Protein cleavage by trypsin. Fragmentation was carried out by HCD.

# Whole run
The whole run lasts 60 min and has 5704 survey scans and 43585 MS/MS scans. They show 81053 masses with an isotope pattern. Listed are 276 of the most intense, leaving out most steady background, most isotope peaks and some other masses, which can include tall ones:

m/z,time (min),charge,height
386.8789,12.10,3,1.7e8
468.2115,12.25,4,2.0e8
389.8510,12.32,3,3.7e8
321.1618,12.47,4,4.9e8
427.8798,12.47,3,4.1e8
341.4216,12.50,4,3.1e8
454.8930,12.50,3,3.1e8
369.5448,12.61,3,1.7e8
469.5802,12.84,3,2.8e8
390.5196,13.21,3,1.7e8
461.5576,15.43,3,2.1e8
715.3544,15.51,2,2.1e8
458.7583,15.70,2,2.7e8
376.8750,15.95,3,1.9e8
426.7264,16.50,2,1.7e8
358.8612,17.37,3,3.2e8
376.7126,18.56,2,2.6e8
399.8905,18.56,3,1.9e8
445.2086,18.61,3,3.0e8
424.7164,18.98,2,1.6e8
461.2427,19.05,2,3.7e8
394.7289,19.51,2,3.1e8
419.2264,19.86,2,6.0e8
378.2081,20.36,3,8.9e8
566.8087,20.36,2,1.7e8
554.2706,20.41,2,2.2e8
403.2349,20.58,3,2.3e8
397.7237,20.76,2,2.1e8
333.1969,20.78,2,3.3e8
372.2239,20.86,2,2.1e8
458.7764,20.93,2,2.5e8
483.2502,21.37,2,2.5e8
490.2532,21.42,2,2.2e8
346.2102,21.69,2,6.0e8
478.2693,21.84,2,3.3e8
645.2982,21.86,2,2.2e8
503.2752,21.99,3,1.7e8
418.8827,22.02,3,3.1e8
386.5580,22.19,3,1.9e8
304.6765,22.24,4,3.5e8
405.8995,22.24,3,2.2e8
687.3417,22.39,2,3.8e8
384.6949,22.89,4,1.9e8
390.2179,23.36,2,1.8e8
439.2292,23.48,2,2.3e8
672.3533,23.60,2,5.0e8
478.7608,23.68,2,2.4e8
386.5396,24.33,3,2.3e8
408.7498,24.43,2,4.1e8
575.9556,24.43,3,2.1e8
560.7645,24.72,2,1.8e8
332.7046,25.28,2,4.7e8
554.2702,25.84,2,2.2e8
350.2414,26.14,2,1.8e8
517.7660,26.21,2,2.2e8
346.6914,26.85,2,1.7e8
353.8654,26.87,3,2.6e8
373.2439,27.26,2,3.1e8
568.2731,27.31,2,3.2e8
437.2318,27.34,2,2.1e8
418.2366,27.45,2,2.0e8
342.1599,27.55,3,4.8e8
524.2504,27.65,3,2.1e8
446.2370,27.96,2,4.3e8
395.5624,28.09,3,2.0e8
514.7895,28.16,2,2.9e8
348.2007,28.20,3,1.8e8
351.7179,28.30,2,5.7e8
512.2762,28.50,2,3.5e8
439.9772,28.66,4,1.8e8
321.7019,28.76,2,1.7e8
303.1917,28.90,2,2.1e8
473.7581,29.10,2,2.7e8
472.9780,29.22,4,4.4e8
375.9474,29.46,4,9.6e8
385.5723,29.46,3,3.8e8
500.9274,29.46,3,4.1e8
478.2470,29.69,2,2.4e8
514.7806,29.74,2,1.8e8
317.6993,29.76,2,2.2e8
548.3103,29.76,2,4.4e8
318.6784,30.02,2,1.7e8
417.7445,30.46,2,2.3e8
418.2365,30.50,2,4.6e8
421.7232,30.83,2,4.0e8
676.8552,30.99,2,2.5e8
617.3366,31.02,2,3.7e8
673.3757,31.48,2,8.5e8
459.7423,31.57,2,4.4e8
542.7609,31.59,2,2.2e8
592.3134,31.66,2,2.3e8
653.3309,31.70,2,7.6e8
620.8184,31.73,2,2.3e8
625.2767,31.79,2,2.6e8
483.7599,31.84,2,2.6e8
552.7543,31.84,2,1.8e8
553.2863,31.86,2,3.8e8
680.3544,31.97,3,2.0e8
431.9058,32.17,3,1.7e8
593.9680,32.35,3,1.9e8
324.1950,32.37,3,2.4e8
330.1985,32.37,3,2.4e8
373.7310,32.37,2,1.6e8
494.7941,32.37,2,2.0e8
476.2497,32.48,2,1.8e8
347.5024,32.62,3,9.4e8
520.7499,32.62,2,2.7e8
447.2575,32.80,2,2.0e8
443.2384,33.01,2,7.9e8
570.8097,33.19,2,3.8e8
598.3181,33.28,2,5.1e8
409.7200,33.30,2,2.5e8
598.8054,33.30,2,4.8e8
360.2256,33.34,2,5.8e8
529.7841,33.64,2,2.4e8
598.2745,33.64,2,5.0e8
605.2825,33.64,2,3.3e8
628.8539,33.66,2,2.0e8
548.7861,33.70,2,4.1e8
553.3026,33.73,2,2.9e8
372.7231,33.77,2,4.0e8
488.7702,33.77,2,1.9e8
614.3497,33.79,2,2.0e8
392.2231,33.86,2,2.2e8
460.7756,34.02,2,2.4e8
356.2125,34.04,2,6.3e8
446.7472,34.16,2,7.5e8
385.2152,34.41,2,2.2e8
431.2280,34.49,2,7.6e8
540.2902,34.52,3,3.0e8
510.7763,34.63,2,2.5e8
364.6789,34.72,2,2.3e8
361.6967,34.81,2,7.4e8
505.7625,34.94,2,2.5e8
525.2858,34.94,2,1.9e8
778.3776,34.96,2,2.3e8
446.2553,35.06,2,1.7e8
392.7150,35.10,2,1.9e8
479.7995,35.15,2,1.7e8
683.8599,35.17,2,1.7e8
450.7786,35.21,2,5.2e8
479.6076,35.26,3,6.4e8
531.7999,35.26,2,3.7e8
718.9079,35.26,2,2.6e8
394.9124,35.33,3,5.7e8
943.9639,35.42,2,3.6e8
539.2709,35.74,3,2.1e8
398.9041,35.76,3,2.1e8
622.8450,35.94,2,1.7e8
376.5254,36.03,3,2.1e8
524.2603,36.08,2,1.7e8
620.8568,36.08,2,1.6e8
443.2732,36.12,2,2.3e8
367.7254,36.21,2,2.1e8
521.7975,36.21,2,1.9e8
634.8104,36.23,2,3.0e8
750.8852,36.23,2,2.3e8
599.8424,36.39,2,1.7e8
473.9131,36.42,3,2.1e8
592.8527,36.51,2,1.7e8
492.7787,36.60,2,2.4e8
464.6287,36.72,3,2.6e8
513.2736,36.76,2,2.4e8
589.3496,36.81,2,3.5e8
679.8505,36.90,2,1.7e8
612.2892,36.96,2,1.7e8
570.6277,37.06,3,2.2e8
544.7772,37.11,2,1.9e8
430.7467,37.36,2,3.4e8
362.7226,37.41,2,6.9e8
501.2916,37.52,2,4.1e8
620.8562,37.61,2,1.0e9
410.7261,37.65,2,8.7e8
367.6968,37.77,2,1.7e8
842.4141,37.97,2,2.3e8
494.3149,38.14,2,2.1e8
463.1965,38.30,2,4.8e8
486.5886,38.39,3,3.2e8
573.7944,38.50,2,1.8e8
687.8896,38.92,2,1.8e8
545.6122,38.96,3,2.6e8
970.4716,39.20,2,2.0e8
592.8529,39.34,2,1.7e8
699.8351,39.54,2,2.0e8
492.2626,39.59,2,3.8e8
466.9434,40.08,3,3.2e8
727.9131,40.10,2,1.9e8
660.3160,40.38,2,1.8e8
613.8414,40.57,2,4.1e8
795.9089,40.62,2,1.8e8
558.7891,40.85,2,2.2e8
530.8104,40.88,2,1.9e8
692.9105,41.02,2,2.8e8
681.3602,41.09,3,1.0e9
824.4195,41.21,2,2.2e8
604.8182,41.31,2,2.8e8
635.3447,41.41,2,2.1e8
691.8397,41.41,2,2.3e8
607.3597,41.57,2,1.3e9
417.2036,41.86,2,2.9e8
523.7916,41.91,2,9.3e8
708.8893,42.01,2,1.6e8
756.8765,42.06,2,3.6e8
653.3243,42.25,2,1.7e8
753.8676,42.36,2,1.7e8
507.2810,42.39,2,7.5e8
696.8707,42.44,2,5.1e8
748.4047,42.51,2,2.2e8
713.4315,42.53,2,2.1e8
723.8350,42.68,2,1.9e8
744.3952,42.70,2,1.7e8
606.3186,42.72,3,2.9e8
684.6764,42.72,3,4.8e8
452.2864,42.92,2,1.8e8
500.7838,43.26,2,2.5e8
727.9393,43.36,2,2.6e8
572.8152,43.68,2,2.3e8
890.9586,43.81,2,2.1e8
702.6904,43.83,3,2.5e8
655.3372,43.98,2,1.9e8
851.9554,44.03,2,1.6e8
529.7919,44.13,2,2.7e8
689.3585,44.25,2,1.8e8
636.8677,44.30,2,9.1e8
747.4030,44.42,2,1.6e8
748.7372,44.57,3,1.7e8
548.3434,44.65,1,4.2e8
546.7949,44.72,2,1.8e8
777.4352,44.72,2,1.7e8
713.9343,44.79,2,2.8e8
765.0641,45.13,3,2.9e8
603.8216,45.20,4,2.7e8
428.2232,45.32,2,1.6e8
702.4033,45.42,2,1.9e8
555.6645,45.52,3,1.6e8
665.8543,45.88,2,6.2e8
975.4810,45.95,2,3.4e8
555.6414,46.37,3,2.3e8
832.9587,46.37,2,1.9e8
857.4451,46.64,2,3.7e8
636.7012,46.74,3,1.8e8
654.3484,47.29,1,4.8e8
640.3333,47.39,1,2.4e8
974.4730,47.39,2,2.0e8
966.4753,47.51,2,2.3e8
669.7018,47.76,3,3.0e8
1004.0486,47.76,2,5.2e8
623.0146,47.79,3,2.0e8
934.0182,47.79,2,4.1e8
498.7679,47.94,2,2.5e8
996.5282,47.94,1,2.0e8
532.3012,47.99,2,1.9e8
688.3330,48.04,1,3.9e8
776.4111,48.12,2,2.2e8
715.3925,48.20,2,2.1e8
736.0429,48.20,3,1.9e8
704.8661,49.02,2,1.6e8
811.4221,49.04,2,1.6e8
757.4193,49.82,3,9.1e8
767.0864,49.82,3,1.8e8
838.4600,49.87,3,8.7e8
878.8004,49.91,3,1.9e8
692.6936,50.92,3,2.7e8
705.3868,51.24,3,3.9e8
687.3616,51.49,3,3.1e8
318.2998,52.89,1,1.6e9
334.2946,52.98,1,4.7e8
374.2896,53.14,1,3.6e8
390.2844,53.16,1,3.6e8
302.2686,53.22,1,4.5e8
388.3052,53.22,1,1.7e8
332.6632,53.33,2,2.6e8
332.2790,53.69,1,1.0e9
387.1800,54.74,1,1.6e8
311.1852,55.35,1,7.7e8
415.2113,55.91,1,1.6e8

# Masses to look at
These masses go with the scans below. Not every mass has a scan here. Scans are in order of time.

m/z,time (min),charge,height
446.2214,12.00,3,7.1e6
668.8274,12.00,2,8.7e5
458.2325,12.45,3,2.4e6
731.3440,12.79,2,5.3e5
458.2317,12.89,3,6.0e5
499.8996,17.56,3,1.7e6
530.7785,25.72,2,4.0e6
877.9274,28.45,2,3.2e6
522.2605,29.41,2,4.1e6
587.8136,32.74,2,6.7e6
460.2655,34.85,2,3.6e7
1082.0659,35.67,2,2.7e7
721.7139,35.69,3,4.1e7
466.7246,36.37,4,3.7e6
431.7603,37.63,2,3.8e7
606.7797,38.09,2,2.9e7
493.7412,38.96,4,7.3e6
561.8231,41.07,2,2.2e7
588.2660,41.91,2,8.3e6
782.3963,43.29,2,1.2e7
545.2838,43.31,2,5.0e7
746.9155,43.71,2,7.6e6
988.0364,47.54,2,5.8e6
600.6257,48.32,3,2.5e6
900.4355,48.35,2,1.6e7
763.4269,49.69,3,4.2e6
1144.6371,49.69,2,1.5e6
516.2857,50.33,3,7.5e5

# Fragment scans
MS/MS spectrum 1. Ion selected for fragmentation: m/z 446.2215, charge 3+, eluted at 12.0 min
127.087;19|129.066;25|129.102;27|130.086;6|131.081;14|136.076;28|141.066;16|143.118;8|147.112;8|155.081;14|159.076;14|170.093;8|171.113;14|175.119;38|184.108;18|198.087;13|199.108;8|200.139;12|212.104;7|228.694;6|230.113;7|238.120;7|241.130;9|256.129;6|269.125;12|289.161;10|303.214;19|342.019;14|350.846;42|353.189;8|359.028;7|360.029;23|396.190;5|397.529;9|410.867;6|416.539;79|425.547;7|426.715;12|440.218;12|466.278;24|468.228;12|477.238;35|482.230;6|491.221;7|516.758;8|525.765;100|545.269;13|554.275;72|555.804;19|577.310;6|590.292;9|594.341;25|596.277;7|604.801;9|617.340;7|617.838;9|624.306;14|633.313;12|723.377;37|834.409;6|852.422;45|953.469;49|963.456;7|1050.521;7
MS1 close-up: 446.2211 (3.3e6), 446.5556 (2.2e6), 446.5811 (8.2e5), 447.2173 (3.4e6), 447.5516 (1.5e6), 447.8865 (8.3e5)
Likeliest peptide: AGTGPTEEQYKR (prob. 0.99)
Fragment matches:
- 127.087: GP-CO internal
- 129.066: b(2)
- 131.081: GT-CO internal
- 136.076: immonium Y
- 141.066: GT-H2O internal
- 155.081: GP internal
- 159.076: GT internal
- 171.113: PT-CO internal
- 175.119: y(1)
- 199.108: PT internal
- 212.104: b(3)-H2O
- 230.113: b(3)
- 238.120: TGP-H2O internal
- 256.129: TGP internal
- 269.125: b(4)-H2O
- 289.161: y(4)-NH3 2+
- 303.214: y(2)
- 353.189: y(5)-H2O 2+
- 426.715: y(6) 2+
- 440.218: precursor-H2O 3+
- 466.278: y(3)
- 477.238: y(7) 2+
- 516.758: y(8)-H2O 2+
- 525.765: y(8) 2+
- 545.269: y(9)-H2O 2+
- 554.275: y(9) 2+
- 577.310: y(4)-NH3
- 594.341: y(4)
- 604.801: y(10) 2+
- 624.306: y(11)-H2O 2+
- 633.313: y(11) 2+
- 723.377: y(5)
- 834.409: y(6)-H2O
- 852.422: y(6)
- 953.469: y(7)
- 1050.521: y(8)

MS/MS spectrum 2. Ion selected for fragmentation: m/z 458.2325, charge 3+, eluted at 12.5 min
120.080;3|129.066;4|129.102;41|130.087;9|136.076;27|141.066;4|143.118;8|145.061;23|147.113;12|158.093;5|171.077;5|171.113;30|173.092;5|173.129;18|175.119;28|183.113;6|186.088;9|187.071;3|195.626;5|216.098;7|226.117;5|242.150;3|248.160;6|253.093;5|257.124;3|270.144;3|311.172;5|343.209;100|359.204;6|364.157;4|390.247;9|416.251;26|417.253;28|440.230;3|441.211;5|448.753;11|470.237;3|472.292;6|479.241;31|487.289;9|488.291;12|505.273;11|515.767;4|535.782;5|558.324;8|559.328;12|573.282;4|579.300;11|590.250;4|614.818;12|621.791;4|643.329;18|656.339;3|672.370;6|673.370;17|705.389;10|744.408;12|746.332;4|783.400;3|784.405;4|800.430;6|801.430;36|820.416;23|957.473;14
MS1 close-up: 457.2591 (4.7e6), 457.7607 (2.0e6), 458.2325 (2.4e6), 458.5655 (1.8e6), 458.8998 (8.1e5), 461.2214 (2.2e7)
Likeliest peptide: SGASIHDSIDSKR (prob. 0.99)
Fragment matches:
- 145.061: b(2)
- 158.093: y(1)-NH3
- 175.119: y(1)
- 195.626: y(3) 2+
- 216.098: b(3)
- 390.247: y(3)
- 470.237: y(8)-H2O 2+
- 479.241: y(8) 2+
- 505.273: y(4)
- 535.782: y(9) 2+
- 579.300: y(10) 2+
- 614.818: y(11) 2+
- 643.329: y(12) 2+
- 705.389: y(6)
- 820.416: y(7)
- 957.473: y(8)
Another precursor seems to contribute: LGANAAPATK [z=2] - y(1) 147.113, b(2) 171.113, b(3) 242.150, y(2) 248.160, y(4) 416.251, y(5) 487.289, y(6) 558.324, y(7) 672.370, y(9) 800.430

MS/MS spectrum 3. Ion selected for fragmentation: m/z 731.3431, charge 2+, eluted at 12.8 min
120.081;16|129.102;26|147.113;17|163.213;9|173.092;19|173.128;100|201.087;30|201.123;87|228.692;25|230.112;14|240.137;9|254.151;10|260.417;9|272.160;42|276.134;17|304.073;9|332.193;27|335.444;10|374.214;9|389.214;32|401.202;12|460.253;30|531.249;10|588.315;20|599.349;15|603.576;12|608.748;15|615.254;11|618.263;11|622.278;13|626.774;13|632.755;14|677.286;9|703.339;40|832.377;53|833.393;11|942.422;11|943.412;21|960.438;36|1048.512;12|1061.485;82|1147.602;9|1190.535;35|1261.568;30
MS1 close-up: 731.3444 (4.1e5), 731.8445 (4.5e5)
Likeliest peptide: SLAETQEDQAGGQK (prob. 0.99)
Fragment matches:
- 129.102: y(1)-H2O
- 147.113: y(1)
- 173.092: AE-CO internal
- 173.128: a(2)
- 201.087: AE internal
- 201.123: b(2)
- 230.112: TQ internal
- 254.151: b(3)-H2O
- 272.160: b(3)
- 332.193: y(3)
- 389.214: y(4)
- 401.202: b(4)
- 460.253: y(5)
- 531.249: y(10) 2+
- 588.315: y(6)
- 622.278: y(12)-H2O 2+
- 703.339: y(7)
- 832.377: y(8)
- 942.422: y(9)-H2O
- 943.412: y(9)-NH3
- 960.438: y(9)
- 1061.485: y(10)
- 1190.535: y(11)
- 1261.568: y(12)

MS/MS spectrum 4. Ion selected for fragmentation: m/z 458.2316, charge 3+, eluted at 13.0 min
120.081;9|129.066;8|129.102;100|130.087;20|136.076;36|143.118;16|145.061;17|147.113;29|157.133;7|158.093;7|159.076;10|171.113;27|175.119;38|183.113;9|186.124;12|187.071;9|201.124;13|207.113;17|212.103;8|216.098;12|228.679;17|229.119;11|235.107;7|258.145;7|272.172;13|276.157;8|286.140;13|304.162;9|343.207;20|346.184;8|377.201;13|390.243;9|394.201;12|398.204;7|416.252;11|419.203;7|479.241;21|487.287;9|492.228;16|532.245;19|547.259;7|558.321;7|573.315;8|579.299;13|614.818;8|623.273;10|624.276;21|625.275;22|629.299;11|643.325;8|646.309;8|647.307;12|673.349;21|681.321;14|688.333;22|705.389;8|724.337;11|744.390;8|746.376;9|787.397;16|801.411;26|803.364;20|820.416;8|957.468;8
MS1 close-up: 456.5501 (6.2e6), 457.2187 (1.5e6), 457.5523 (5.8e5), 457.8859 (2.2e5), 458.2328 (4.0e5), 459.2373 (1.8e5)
The same precursor as scan 2. Recurring here: that scan's y(3), y(6), y(7), y(8), y(8) 2+, y(10) 2+, y(11) 2+ and y(12) 2+.
Likeliest peptide: SGASIHDSIDSKR (prob. 0.99)
Fragment matches:
- 145.061: b(2)
- 158.093: y(1)-NH3
- 175.119: y(1)
- 216.098: b(3)
- 390.243: y(3)
- 398.204: b(5)-H2O
- 479.241: y(8) 2+
- 492.228: b(10) 2+
- 579.299: y(10) 2+
- 614.818: y(11) 2+
- 643.325: y(12) 2+
- 705.389: y(6)
- 820.416: y(7)
- 957.468: y(8)

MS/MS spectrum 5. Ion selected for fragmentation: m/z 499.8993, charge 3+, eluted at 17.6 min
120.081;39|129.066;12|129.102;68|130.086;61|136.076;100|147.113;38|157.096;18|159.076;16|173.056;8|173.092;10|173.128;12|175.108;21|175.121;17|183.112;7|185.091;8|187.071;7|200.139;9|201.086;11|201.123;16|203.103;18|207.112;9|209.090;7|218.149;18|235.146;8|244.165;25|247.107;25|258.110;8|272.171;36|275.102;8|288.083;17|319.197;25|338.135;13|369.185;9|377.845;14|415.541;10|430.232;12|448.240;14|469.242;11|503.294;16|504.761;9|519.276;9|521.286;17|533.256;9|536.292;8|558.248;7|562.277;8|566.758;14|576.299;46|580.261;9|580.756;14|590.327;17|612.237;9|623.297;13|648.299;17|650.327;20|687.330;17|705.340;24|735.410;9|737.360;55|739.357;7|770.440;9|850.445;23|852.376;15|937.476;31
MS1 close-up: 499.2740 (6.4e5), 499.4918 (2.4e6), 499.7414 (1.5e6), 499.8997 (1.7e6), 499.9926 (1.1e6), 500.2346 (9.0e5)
Likeliest peptide: TTGDDASLSESMKR (prob. 0.99)
Fragment matches:
- 175.108: a(2)
- 175.121: y(1)
- 185.091: b(2)-H2O
- 203.103: b(2)
- 288.083: GDD internal
- 369.185: y(6) 2+
- 469.242: y(8) 2+
- 504.761: y(9) 2+
- 521.286: y(4)
- 562.277: y(10) 2+
- 648.299: y(12) 2+
- 650.327: y(5)
- 737.360: y(6)
- 850.445: y(7)
- 937.476: y(8)

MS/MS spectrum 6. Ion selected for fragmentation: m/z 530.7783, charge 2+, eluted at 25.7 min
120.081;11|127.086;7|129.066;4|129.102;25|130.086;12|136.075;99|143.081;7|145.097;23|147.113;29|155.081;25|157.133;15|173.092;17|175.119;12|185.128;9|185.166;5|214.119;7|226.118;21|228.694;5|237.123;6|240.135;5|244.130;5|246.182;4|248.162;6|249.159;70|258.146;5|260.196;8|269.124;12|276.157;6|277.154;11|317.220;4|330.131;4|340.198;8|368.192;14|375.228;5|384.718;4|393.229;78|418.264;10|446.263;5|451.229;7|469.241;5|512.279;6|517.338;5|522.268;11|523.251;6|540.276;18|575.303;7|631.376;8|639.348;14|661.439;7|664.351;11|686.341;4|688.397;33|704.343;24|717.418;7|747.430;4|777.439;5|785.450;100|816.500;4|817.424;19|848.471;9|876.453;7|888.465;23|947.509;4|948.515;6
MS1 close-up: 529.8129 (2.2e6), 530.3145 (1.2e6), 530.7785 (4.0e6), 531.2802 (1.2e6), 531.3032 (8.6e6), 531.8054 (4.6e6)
Likeliest peptide: not identified

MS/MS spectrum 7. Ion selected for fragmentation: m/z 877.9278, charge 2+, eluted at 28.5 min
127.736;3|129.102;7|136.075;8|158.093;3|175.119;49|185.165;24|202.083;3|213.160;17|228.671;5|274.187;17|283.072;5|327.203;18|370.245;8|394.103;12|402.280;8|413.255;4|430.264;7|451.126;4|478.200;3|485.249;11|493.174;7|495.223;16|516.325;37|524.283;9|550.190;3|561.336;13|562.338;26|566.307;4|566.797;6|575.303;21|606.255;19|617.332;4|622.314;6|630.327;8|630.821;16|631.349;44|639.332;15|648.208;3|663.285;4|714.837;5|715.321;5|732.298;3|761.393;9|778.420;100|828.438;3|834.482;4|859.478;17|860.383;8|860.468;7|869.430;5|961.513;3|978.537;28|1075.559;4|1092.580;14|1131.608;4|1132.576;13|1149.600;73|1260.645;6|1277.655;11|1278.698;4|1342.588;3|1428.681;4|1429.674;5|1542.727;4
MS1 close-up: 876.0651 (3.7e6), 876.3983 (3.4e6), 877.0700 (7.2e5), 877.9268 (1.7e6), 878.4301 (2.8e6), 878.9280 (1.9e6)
Likeliest peptide: IVNC[Trioxidation]QGNTVFDNKVR (prob. 0.90)
Fragment matches:
- 158.093: y(1)-NH3
- 175.119: y(1)
- 185.165: a(2)
- 213.160: b(2)
- 274.187: y(2)
- 327.203: b(3)
- 394.103: NC[Trioxidation]Q internal
- 402.280: y(3)
- 451.126: NC[Trioxidation]QG internal
- 478.200: b(4)
- 493.174: VNC[Trioxidation]Q internal
- 516.325: y(4)
- 575.303: y(10) 2+
- 606.255: b(5)
- 630.327: y(11)-H2O 2+
- 630.821: y(11)-NH3 2+
- 631.349: y(5)
- 639.332: y(11) 2+
- 714.837: y(12) 2+
- 761.393: y(6)-NH3
- 778.420: y(6)
- 859.478: y(7)-H2O
- 860.468: y(7)-NH3
- 961.513: y(8)-NH3
- 978.537: y(8)
- 1075.559: y(9)-NH3
- 1092.580: y(9)
- 1132.576: y(10)-NH3
- 1149.600: y(10)
- 1277.655: y(11)

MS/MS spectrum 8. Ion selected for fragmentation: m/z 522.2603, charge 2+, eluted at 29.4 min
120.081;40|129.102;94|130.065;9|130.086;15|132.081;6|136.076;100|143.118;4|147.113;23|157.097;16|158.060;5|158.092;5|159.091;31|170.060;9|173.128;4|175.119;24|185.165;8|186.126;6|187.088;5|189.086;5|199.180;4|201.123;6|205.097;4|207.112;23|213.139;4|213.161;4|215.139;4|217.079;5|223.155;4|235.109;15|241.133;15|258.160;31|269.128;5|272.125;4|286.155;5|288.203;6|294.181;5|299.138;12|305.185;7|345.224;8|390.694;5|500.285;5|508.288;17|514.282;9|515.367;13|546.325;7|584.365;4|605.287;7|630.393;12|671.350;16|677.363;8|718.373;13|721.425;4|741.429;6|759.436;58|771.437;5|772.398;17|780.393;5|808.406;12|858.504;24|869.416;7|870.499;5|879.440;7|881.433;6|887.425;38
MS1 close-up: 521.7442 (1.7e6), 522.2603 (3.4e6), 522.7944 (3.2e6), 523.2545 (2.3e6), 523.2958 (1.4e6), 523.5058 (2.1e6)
Likeliest peptide: GVDTYYGIR (prob. 0.99)
Fragment matches:
- 129.102: a(2)
- 136.076: immonium Y
- 157.097: b(2)
- 158.092: y(1)-NH3
- 175.119: y(1)
- 272.125: b(3)
- 288.203: y(2)
- 345.224: y(3)
- 508.288: y(4)
- 671.350: y(5)
- 772.398: y(6)
- 887.425: y(7)

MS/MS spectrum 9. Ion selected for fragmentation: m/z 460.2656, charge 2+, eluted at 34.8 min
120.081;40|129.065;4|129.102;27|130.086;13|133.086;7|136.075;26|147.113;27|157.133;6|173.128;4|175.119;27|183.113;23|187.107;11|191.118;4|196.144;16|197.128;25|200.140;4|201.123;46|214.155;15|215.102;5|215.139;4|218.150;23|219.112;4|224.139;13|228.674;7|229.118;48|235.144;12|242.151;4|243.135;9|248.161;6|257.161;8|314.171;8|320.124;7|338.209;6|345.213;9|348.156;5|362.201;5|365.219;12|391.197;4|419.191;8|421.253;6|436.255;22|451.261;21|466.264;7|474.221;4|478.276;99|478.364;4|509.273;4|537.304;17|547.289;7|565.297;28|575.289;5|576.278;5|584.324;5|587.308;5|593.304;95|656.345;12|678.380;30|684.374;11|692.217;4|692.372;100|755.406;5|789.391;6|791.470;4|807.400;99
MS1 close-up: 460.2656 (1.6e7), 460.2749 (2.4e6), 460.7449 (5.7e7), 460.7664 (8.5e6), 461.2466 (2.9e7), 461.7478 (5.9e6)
Likeliest peptide: QLLEAFAK (prob. 0.99)
Fragment matches:
- 120.081: immonium F
- 129.102: y(1)-H2O
- 130.086: y(1)-NH3
- 147.113: y(1)
- 200.140: y(2)-H2O
- 201.123: y(2)-NH3
- 214.155: a(2)
- 218.150: y(2)
- 224.139: b(2)-H2O
- 242.151: b(2)
- 314.171: LEA internal
- 338.209: b(3)-NH3
- 348.156: EAF internal
- 365.219: y(3)
- 419.191: EAFA internal
- 436.255: y(4)
- 451.261: precursor-H2O 2+
- 466.264: b(4)-H2O
- 537.304: b(5)-H2O
- 547.289: y(5)-H2O
- 565.297: y(5)
- 678.380: y(6)
- 684.374: b(6)-H2O
- 755.406: b(7)-H2O
- 791.470: y(7)

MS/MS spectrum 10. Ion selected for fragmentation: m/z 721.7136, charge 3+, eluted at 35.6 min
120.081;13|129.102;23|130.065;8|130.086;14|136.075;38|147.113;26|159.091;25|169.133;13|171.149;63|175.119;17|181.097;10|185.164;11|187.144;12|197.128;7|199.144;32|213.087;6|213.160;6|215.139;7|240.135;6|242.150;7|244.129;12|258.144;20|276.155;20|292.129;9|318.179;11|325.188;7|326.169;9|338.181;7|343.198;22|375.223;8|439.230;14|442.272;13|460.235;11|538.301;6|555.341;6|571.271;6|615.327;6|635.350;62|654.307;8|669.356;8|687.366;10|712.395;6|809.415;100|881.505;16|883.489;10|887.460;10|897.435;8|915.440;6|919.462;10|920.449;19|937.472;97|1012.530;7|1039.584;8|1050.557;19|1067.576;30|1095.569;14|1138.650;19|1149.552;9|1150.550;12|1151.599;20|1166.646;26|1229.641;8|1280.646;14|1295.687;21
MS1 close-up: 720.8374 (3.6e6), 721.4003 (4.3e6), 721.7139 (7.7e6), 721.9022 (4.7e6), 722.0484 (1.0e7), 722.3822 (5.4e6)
Likeliest peptide: VVSGVSTGPVETLQSSPVTYR (prob. 0.99)
Fragment matches:
- 136.075: immonium Y
- 169.133: PV-CO internal
- 171.149: a(2)
- 175.119: y(1)
- 187.144: TL-CO internal
- 197.128: PV internal
- 199.144: b(2)
- 215.139: TL internal
- 242.150: LQ internal
- 244.129: VSG internal
- 318.179: y(5) 2+
- 325.188: b(4)-H2O
- 326.169: PVE internal
- 338.181: y(2)
- 343.198: b(4)
- 439.230: y(3)
- 460.235: y(8)-H2O 2+
- 538.301: y(4)
- 635.350: y(5)
- 669.356: b(8)-H2O
- 687.366: b(8)
- 809.415: y(7)
- 883.489: b(10)
- 919.462: y(8)-H2O
- 920.449: y(8)-NH3
- 937.472: y(8)
- 1012.530: b(11)
- 1050.557: y(9)
- 1095.569: b(12)-H2O
- 1151.599: y(10)
- 1280.646: y(11)

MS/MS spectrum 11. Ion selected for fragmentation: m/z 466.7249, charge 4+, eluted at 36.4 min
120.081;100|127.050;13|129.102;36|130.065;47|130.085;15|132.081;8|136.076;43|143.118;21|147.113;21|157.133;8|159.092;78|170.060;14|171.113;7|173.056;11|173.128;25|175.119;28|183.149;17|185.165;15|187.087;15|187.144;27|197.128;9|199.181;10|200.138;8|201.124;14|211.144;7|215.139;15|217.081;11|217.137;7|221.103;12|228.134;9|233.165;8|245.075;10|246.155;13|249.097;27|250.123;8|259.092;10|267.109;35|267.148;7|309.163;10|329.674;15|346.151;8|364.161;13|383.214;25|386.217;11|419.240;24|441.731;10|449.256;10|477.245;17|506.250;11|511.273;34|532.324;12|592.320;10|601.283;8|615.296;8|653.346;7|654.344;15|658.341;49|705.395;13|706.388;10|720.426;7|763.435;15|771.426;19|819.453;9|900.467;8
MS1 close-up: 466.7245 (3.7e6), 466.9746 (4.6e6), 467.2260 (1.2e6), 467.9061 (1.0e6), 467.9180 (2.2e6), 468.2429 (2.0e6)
Likeliest peptide: EHPLWGDEELFQHAR (prob. 0.99)
Fragment matches:
- 120.081: immonium F
- 159.092: immonium W
- 173.056: GD internal
- 175.119: y(1)
- 183.149: PL-CO internal
- 211.144: PL internal
- 217.081: DE-CO internal
- 245.075: DE internal
- 246.155: y(2)
- 249.097: b(2)-H2O
- 259.092: EE internal
- 267.109: b(2)
- 329.674: y(5) 2+
- 346.151: b(3)-H2O
- 364.161: b(3)
- 383.214: y(3)
- 386.217: y(6) 2+
- 441.731: y(7)-H2O 2+
- 477.245: b(4)
- 506.250: y(8)-H2O 2+
- 511.273: y(4)
- 601.283: y(10) 2+
- 658.341: y(5)
- 771.426: y(6)
- 900.467: y(7)

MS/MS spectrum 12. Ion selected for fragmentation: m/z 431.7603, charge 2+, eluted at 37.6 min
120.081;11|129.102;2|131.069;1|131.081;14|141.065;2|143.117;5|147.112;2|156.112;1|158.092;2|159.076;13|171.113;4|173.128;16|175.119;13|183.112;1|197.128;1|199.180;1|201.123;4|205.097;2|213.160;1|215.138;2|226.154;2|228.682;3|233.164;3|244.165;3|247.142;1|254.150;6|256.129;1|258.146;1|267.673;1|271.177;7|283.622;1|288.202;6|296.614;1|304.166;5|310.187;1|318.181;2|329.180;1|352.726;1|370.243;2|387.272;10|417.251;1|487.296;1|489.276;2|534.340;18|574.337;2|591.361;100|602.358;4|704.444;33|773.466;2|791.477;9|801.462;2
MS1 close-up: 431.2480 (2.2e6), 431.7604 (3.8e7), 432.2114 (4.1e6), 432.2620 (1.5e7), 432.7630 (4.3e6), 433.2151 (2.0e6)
Likeliest peptide: ASLGFVLR (prob. 0.99)
Fragment matches:
- 120.081: immonium F
- 131.081: a(2)
- 141.065: b(2)-H2O
- 143.117: LG-CO internal
- 158.092: y(1)-NH3
- 159.076: b(2)
- 171.113: LG internal
- 173.128: SL-CO internal
- 175.119: y(1)
- 183.112: SL-H2O internal
- 201.123: SL internal
- 205.097: GF internal
- 213.160: VL internal
- 244.165: a(3)
- 247.142: FV internal
- 254.150: b(3)-H2O
- 258.146: SLG internal
- 267.673: y(4) 2+
- 271.177: y(2)-NH3
- 288.202: y(2)
- 304.166: GFV internal
- 318.181: LGF internal
- 329.180: b(4)
- 352.726: y(6) 2+
- 370.243: y(3)-NH3
- 387.272: y(3)
- 417.251: LGFV internal
- 534.340: y(4)
- 574.337: y(5)-NH3
- 591.361: y(5)
- 704.444: y(6)
- 773.466: y(7)-H2O
- 791.477: y(7)

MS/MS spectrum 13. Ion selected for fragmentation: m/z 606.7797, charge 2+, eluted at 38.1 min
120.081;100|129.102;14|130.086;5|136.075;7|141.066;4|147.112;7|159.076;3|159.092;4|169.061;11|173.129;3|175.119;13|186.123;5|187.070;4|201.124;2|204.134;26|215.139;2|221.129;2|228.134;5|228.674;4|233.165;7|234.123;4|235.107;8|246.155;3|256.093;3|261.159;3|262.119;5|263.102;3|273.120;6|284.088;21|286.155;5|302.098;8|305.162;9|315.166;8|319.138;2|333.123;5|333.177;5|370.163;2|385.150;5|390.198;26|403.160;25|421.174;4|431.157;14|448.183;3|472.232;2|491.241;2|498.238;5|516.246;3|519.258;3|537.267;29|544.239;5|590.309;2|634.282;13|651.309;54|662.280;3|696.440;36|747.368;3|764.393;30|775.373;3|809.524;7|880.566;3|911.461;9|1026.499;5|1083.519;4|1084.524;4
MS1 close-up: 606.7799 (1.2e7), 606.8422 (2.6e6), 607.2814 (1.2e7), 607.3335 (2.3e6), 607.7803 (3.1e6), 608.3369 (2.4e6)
Likeliest peptide: EGDFLNFGEGK (prob. 0.99)
Fragment matches:
- 120.081: immonium F
- 129.102: y(1)-H2O
- 130.086: y(1)-NH3
- 147.112: y(1)
- 159.076: a(2)
- 169.061: b(2)-H2O
- 186.123: y(2)-H2O
- 187.070: b(2)
- 204.134: y(2)
- 228.134: LN internal
- 233.165: FL-CO internal
- 234.123: NF-CO internal
- 235.107: DF-CO internal
- 261.159: FL internal
- 262.119: NF internal
- 263.102: DF internal
- 284.088: b(3)-H2O
- 302.098: b(3)
- 315.166: y(3)-H2O
- 319.138: NFG internal
- 333.177: y(3)
- 390.198: y(4)
- 431.157: b(4)-H2O
- 448.183: NFGE internal
- 519.258: y(5)-H2O
- 537.267: y(5)
- 544.239: b(5)-H2O
- 634.282: y(6)-NH3
- 651.309: y(6)
- 747.368: y(7)-NH3
- 764.393: y(7)
- 911.461: y(8)
- 1083.519: y(10)
- 1084.524: y(10) isotope

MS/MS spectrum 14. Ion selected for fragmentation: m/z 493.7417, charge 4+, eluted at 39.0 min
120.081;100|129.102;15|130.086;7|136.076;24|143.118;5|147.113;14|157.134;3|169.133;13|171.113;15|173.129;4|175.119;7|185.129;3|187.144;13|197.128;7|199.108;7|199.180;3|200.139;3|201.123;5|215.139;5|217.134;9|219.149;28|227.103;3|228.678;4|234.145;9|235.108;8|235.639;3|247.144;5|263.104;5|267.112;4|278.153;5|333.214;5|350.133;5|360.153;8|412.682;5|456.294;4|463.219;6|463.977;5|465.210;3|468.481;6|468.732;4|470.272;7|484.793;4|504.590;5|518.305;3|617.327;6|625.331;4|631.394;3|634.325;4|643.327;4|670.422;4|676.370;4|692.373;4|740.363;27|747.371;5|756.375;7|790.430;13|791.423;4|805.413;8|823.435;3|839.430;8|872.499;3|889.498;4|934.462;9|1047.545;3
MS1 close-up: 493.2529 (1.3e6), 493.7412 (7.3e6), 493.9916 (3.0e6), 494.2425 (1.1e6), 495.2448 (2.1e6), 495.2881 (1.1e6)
Likeliest peptide: TPFDPEHTIESTFHVSK (prob. 0.99)
Fragment matches:
- 120.081: immonium F
- 129.102: y(1)-H2O
- 130.086: y(1)-NH3
- 147.113: y(1)
- 171.113: a(2)
- 187.144: TI-CO internal
- 197.128: TI-H2O internal
- 199.108: b(2)
- 215.139: TI internal
- 227.103: PE internal
- 234.145: y(2)
- 235.108: FD-CO internal
- 235.639: y(4) 2+
- 263.104: FD internal
- 333.214: y(3)
- 360.153: PFD internal
- 412.682: b(7) 2+
- 465.210: PEHT internal
- 468.481: y(16) 4+
- 468.732: y(16) 4+ isotope
- 470.272: y(4)
- 504.590: y(13) 3+
- 634.325: y(11)-H2O 2+
- 643.327: y(11) 2+
- 747.371: y(13)-H2O 2+
- 756.375: y(13) 2+
- 805.413: y(7)
- 934.462: y(8)
- 1047.545: y(9)

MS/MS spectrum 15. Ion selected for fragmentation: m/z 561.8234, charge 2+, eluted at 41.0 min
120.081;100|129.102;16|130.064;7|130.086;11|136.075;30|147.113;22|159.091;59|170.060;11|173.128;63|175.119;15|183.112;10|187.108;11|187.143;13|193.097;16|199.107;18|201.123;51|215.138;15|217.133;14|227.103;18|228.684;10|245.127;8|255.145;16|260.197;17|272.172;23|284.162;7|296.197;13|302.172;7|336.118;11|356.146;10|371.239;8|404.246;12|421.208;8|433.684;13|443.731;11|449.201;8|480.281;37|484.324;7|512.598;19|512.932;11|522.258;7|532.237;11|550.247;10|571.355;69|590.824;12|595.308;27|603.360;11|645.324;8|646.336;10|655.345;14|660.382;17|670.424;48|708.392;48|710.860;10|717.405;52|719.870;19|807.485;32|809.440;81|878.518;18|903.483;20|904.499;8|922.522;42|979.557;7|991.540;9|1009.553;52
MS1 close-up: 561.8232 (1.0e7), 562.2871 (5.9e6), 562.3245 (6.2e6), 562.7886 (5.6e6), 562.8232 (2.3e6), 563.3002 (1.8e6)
Likeliest peptide: LSLTLDGYIK (prob. 0.99)
Fragment matches:
- 129.102: y(1)-H2O
- 130.086: y(1)-NH3
- 136.075: immonium Y
- 147.113: y(1)
- 173.128: a(2)
- 183.112: b(2)-H2O
- 201.123: b(2)
- 260.197: y(2)
- 284.162: SLT-H2O internal
- 296.197: b(3)-H2O
- 302.172: SLT internal
- 336.118: DGY internal
- 449.201: LDGY internal
- 480.281: y(4)
- 595.308: y(5)
- 708.392: y(6)
- 809.440: y(7)
- 922.522: y(8)
- 991.540: y(9)-H2O
- 1009.553: y(9)

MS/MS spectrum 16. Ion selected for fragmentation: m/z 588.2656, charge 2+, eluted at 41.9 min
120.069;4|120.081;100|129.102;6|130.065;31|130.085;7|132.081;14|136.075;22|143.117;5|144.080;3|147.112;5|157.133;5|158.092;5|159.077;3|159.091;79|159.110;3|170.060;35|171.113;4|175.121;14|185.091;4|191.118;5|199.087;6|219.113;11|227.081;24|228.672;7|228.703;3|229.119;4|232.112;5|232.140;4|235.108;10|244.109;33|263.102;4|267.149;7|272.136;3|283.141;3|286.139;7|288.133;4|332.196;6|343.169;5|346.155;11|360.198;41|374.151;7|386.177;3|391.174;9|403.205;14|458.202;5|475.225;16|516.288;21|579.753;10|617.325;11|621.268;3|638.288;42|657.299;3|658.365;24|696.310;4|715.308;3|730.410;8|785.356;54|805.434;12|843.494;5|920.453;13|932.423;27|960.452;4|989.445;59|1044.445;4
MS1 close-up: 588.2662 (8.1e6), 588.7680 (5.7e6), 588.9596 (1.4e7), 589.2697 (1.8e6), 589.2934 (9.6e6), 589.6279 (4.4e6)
Likeliest peptide: WGFFYDQGR (prob. 0.99)
Fragment matches:
- 120.081: immonium F
- 136.075: immonium Y
- 158.092: y(1)-NH3
- 159.091: immonium W
- 175.121: y(1)
- 232.140: y(2)
- 244.109: b(2)
- 343.169: y(3)-NH3
- 360.198: y(3)
- 391.174: b(3)
- 458.202: y(4)-NH3
- 475.225: y(4)
- 579.753: precursor-NH3 2+
- 621.268: y(5)-NH3
- 638.288: y(5)
- 785.356: y(6)
- 932.423: y(7)
- 989.445: y(8)

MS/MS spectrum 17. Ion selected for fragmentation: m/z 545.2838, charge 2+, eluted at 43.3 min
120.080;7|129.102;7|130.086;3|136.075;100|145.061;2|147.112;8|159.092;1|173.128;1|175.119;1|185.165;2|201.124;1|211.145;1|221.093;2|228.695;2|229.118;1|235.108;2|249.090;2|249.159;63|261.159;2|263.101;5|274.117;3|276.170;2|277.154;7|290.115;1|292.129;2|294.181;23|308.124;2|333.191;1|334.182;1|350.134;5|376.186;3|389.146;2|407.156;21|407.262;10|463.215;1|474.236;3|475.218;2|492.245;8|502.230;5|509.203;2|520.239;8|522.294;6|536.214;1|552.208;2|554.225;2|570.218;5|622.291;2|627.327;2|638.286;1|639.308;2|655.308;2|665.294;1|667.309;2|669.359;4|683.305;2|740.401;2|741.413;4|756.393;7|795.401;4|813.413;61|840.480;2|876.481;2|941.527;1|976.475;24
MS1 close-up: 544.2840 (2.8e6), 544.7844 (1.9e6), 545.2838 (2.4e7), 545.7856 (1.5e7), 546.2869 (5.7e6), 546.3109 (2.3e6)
Likeliest peptide: LYGSFDIFK (prob. 0.99)
Fragment matches:
- 120.080: immonium F
- 129.102: y(1)-H2O
- 130.086: y(1)-NH3
- 136.075: immonium Y
- 145.061: GS internal
- 147.112: y(1)
- 201.124: DI-CO internal
- 221.093: YG internal
- 229.118: DI internal
- 235.108: SF internal
- 249.159: a(2)
- 261.159: IF internal
- 263.101: FD internal
- 274.117: GSF-H2O internal
- 276.170: y(2)-H2O
- 277.154: b(2)
- 290.115: YGS-H2O internal
- 292.129: GSF internal
- 294.181: y(2)
- 308.124: YGS internal
- 350.134: SFD internal
- 376.186: FDI internal
- 407.156: GSFD internal
- 407.262: y(3)
- 463.215: SFDI internal
- 522.294: y(4)
- 655.308: a(6)
- 665.294: b(6)-H2O
- 669.359: y(5)
- 683.305: b(6)
- 756.393: y(6)
- 795.401: y(7)-H2O
- 813.413: y(7)
- 976.475: y(8)

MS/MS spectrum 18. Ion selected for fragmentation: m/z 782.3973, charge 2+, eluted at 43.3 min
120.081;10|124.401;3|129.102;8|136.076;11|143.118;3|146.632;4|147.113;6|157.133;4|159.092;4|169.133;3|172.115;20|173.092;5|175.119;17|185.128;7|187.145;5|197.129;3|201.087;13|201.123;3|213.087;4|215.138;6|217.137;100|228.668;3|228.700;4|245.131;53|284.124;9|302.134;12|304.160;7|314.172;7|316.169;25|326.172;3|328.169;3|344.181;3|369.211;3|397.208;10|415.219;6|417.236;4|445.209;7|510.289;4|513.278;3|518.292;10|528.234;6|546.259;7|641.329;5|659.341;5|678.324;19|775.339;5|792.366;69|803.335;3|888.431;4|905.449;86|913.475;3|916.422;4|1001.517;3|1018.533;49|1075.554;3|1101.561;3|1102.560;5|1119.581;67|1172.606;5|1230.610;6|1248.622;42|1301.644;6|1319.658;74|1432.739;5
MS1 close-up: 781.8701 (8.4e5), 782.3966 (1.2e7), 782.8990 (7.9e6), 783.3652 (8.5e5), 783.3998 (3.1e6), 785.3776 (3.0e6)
Likeliest peptide: MLAETLLNC[Carbamidomethyl]TLER (prob. 0.99)
Fragment matches:
- 157.133: LA-CO internal
- 173.092: AE-CO internal
- 175.119: y(1)
- 185.128: LA internal
- 187.145: TL-CO internal
- 197.129: TL-H2O internal
- 201.087: AE internal
- 215.138: TL internal
- 217.137: a(2)
- 245.131: b(2)
- 284.124: AET-H2O internal
- 302.134: AET internal
- 304.160: y(2)
- 314.172: LAE internal
- 316.169: b(3)
- 326.172: ETL-H2O internal
- 344.181: ETL internal
- 415.219: LAET internal
- 445.209: b(4)
- 518.292: y(4)
- 546.259: b(5)
- 641.329: b(6)-H2O
- 659.341: b(6)
- 678.324: y(5)
- 775.339: y(6)-NH3
- 792.366: y(6)
- 888.431: y(7)-NH3
- 905.449: y(7)
- 1018.533: y(8)
- 1101.561: y(9)-H2O
- 1102.560: y(9)-NH3
- 1119.581: y(9)
- 1230.610: y(10)-H2O
- 1248.622: y(10)
- 1301.644: y(11)-H2O
- 1319.658: y(11)
- 1432.739: y(12)

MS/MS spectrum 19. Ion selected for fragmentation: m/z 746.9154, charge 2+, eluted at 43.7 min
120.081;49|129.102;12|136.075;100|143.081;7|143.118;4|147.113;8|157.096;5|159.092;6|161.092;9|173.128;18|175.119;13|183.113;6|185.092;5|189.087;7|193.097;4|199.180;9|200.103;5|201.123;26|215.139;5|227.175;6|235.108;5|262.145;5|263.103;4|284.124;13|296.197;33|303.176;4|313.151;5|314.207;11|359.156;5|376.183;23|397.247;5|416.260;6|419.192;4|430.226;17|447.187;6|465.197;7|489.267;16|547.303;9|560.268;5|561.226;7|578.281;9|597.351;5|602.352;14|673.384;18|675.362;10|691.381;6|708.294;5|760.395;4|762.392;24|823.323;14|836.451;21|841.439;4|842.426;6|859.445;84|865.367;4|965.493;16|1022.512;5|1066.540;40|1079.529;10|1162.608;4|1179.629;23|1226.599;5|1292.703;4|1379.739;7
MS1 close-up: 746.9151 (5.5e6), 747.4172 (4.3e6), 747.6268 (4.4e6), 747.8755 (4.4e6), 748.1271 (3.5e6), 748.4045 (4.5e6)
Likeliest peptide: ISILTEYALINDK (prob. 0.99)
Fragment matches:
- 129.102: y(1)-H2O
- 136.075: immonium Y
- 147.113: y(1)
- 173.128: a(2)
- 183.113: b(2)-H2O
- 199.180: IL-CO internal
- 201.123: b(2)
- 215.139: LT internal
- 227.175: IL internal
- 235.108: YA internal
- 296.197: b(3)-H2O
- 314.207: b(3)
- 359.156: y(3)-NH3
- 376.183: y(3)
- 465.197: TEYA internal
- 489.267: y(4)
- 602.352: y(5)
- 673.384: y(6)
- 836.451: y(7)
- 965.493: y(8)
- 1066.540: y(9)
- 1162.608: y(10)-NH3
- 1179.629: y(10)
- 1292.703: y(11)
- 1379.739: y(12)

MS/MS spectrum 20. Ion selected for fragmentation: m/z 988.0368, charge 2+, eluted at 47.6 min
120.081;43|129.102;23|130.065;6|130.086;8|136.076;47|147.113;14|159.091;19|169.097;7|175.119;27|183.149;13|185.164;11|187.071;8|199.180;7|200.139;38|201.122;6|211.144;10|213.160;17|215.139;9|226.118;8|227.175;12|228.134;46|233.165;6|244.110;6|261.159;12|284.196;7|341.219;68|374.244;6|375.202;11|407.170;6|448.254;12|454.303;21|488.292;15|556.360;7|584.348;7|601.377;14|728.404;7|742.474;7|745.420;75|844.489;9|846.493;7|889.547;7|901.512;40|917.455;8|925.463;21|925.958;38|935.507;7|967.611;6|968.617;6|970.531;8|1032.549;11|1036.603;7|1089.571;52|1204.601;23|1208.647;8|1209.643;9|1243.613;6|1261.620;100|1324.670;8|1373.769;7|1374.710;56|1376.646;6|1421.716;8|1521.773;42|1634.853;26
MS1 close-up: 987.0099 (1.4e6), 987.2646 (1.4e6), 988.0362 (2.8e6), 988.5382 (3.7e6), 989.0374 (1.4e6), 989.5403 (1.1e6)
Likeliest peptide: NLILFLGDGMGVPTVTATR (prob. 0.99)
Fragment matches:
- 120.081: immonium F
- 175.119: y(1)
- 199.180: LI-CO internal
- 200.139: a(2)
- 201.122: TV internal
- 227.175: LI internal
- 228.134: b(2)
- 233.165: LF-CO internal
- 261.159: LF internal
- 341.219: b(3)
- 374.244: ILF internal
- 448.254: y(4)
- 454.303: b(4)
- 584.348: b(5)-NH3
- 745.420: y(7)
- 844.489: y(8)
- 901.512: y(9)
- 1032.549: y(10)
- 1089.571: y(11)
- 1204.601: y(12)
- 1243.613: y(13)-H2O
- 1261.620: y(13)
- 1374.710: y(14)
- 1521.773: y(15)
- 1634.853: y(16)

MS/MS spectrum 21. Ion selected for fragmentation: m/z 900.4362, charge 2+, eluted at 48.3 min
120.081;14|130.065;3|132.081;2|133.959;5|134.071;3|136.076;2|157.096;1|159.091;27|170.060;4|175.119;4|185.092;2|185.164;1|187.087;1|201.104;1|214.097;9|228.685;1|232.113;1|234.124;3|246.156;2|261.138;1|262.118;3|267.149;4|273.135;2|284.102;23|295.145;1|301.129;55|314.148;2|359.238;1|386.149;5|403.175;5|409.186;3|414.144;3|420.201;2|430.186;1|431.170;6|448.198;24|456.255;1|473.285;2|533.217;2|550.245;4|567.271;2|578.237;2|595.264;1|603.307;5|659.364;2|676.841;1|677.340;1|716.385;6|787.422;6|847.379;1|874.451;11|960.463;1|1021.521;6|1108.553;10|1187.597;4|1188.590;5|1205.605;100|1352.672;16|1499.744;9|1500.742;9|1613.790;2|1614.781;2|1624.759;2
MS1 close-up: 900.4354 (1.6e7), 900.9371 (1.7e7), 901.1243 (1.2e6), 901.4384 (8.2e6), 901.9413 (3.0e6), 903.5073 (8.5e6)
Likeliest peptide: WNFFPSFSAGWNIAR (prob. 0.99)
Fragment matches:
- 120.081: immonium F
- 157.096: PS-CO internal
- 159.091: immonium W
- 175.119: y(1)
- 185.092: PS internal
- 234.124: NF-CO internal
- 246.156: y(2)
- 262.118: NF internal
- 267.149: FF-CO internal
- 273.135: a(2)
- 284.102: b(2)-NH3
- 295.145: FF internal
- 301.129: b(2)
- 359.238: y(3)
- 409.186: NFF internal
- 420.201: a(3)
- 430.186: b(3)-H2O
- 431.170: b(3)-NH3
- 448.198: b(3)
- 456.255: y(4)-NH3
- 473.285: y(4)
- 567.271: a(4)
- 578.237: b(4)-NH3
- 595.264: b(4)
- 603.307: y(11) 2+
- 659.364: y(5)
- 676.841: y(12) 2+
- 677.340: y(12) 2+ isotope
- 716.385: y(6)
- 787.422: y(7)
- 874.451: y(8)
- 1021.521: y(9)
- 1108.553: y(10)
- 1187.597: y(11)-H2O
- 1188.590: y(11)-NH3
- 1205.605: y(11)
- 1352.672: y(12)
- 1499.744: y(13)
- 1500.742: y(13) isotope
- 1613.790: y(14)
- 1614.781: y(14) isotope

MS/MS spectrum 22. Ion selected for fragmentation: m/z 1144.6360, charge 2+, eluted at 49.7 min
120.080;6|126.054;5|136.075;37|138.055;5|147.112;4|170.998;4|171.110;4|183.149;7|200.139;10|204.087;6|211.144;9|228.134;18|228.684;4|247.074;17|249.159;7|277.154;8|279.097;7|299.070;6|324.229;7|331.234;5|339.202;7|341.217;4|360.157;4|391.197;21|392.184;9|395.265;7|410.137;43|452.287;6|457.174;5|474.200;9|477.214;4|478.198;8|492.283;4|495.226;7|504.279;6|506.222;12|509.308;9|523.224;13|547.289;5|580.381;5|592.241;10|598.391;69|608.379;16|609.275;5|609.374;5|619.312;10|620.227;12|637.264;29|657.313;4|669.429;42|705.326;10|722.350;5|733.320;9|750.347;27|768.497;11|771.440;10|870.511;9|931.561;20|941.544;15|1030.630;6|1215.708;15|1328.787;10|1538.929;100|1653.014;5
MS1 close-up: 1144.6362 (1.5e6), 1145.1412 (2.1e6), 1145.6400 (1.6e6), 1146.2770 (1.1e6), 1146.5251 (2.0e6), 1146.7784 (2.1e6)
Likeliest peptide: MDYLNIPILANVYVAPGLALK (prob. 0.99)
Fragment matches:
- 136.075: immonium Y
- 147.112: y(1)
- 183.149: IP-CO internal
- 200.139: LN-CO internal
- 211.144: IP internal
- 228.134: LN internal
- 247.074: b(2)
- 249.159: YL-CO internal
- 277.154: YL internal
- 279.097: DY internal
- 324.229: IPI internal
- 331.234: y(3)
- 339.202: APGL internal
- 341.217: LNI internal
- 391.197: YLN internal
- 392.184: DYL internal
- 395.265: PILA internal
- 410.137: b(3)
- 452.287: PGLAL internal
- 495.226: a(4)
- 504.279: YLNI internal
- 506.222: DYLN internal
- 509.308: PILAN internal
- 523.224: b(4)
- 598.391: y(6)
- 608.379: PILANV internal
- 637.264: b(5)
- 669.429: y(7)
- 722.350: a(6)
- 733.320: b(6)-NH3
- 750.347: b(6)
- 768.497: y(8)
- 931.561: y(9)
- 1030.630: y(10)
- 1215.708: y(12)
- 1328.787: y(13)
- 1538.929: y(15)

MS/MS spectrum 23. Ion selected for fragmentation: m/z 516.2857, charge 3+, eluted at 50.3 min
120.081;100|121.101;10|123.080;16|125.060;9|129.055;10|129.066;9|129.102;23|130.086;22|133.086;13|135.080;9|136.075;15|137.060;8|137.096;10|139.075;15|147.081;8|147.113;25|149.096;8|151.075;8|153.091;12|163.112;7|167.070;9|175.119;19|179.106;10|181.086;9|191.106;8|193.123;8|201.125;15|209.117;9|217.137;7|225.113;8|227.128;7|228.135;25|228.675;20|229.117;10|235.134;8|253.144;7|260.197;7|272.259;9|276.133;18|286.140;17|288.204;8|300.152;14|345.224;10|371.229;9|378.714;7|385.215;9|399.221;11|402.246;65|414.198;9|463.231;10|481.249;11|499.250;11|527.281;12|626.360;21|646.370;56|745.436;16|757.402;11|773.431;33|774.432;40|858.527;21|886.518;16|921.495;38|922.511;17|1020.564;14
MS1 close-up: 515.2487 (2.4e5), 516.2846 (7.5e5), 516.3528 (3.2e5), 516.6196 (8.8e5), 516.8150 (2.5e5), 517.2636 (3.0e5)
Likeliest peptide: GAVADIVFQMLGGIR (prob. 0.99)
Fragment matches:
- 120.081: immonium F
- 129.066: b(2)
- 175.119: y(1)
- 201.125: DI-CO internal
- 228.135: b(3)
- 229.117: DI internal
- 276.133: FQ internal
- 286.140: VAD internal
- 288.204: y(2)
- 345.224: y(3)
- 385.215: y(4)-NH3
- 399.221: VADI internal
- 402.246: y(4)
- 414.198: b(5)
- 527.281: b(6)
- 626.360: b(7)
- 646.370: y(6)
- 757.402: y(7)-NH3
- 773.431: b(8)
- 774.432: y(7)
- 921.495: y(8)
- 1020.564: y(9)

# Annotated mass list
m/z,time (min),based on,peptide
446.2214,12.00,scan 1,AGTGPTEEQYKR
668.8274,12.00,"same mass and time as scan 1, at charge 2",AGTGPTEEQYKR
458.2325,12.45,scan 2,SGASIHDSIDSKR
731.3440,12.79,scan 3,SLAETQEDQAGGQK
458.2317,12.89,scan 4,SGASIHDSIDSKR
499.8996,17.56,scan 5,TTGDDASLSESMKR
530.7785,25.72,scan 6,no label
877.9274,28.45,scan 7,IVNC[Trioxidation]QGNTVFDNKVR
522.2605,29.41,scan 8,GVDTYYGIR
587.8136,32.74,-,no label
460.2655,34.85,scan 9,QLLEAFAK
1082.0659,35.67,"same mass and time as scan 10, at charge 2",VVSGVSTGPVETLQSSPVTYR
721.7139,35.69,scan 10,VVSGVSTGPVETLQSSPVTYR
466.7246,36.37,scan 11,EHPLWGDEELFQHAR
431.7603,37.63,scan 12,ASLGFVLR
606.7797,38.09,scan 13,EGDFLNFGEGK
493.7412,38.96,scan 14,TPFDPEHTIESTFHVSK
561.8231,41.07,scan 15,LSLTLDGYIK
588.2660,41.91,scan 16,WGFFYDQGR
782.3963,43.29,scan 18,MLAETLLNC[Carbamidomethyl]TLER
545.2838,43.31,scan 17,LYGSFDIFK
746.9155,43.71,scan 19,ISILTEYALINDK
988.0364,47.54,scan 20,NLILFLGDGMGVPTVTATR
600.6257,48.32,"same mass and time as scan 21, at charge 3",WNFFPSFSAGWNIAR
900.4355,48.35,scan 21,WNFFPSFSAGWNIAR
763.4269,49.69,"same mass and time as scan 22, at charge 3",MDYLNIPILANVYVAPGLALK
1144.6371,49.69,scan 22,MDYLNIPILANVYVAPGLALK
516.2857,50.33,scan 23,GAVADIVFQMLGGIR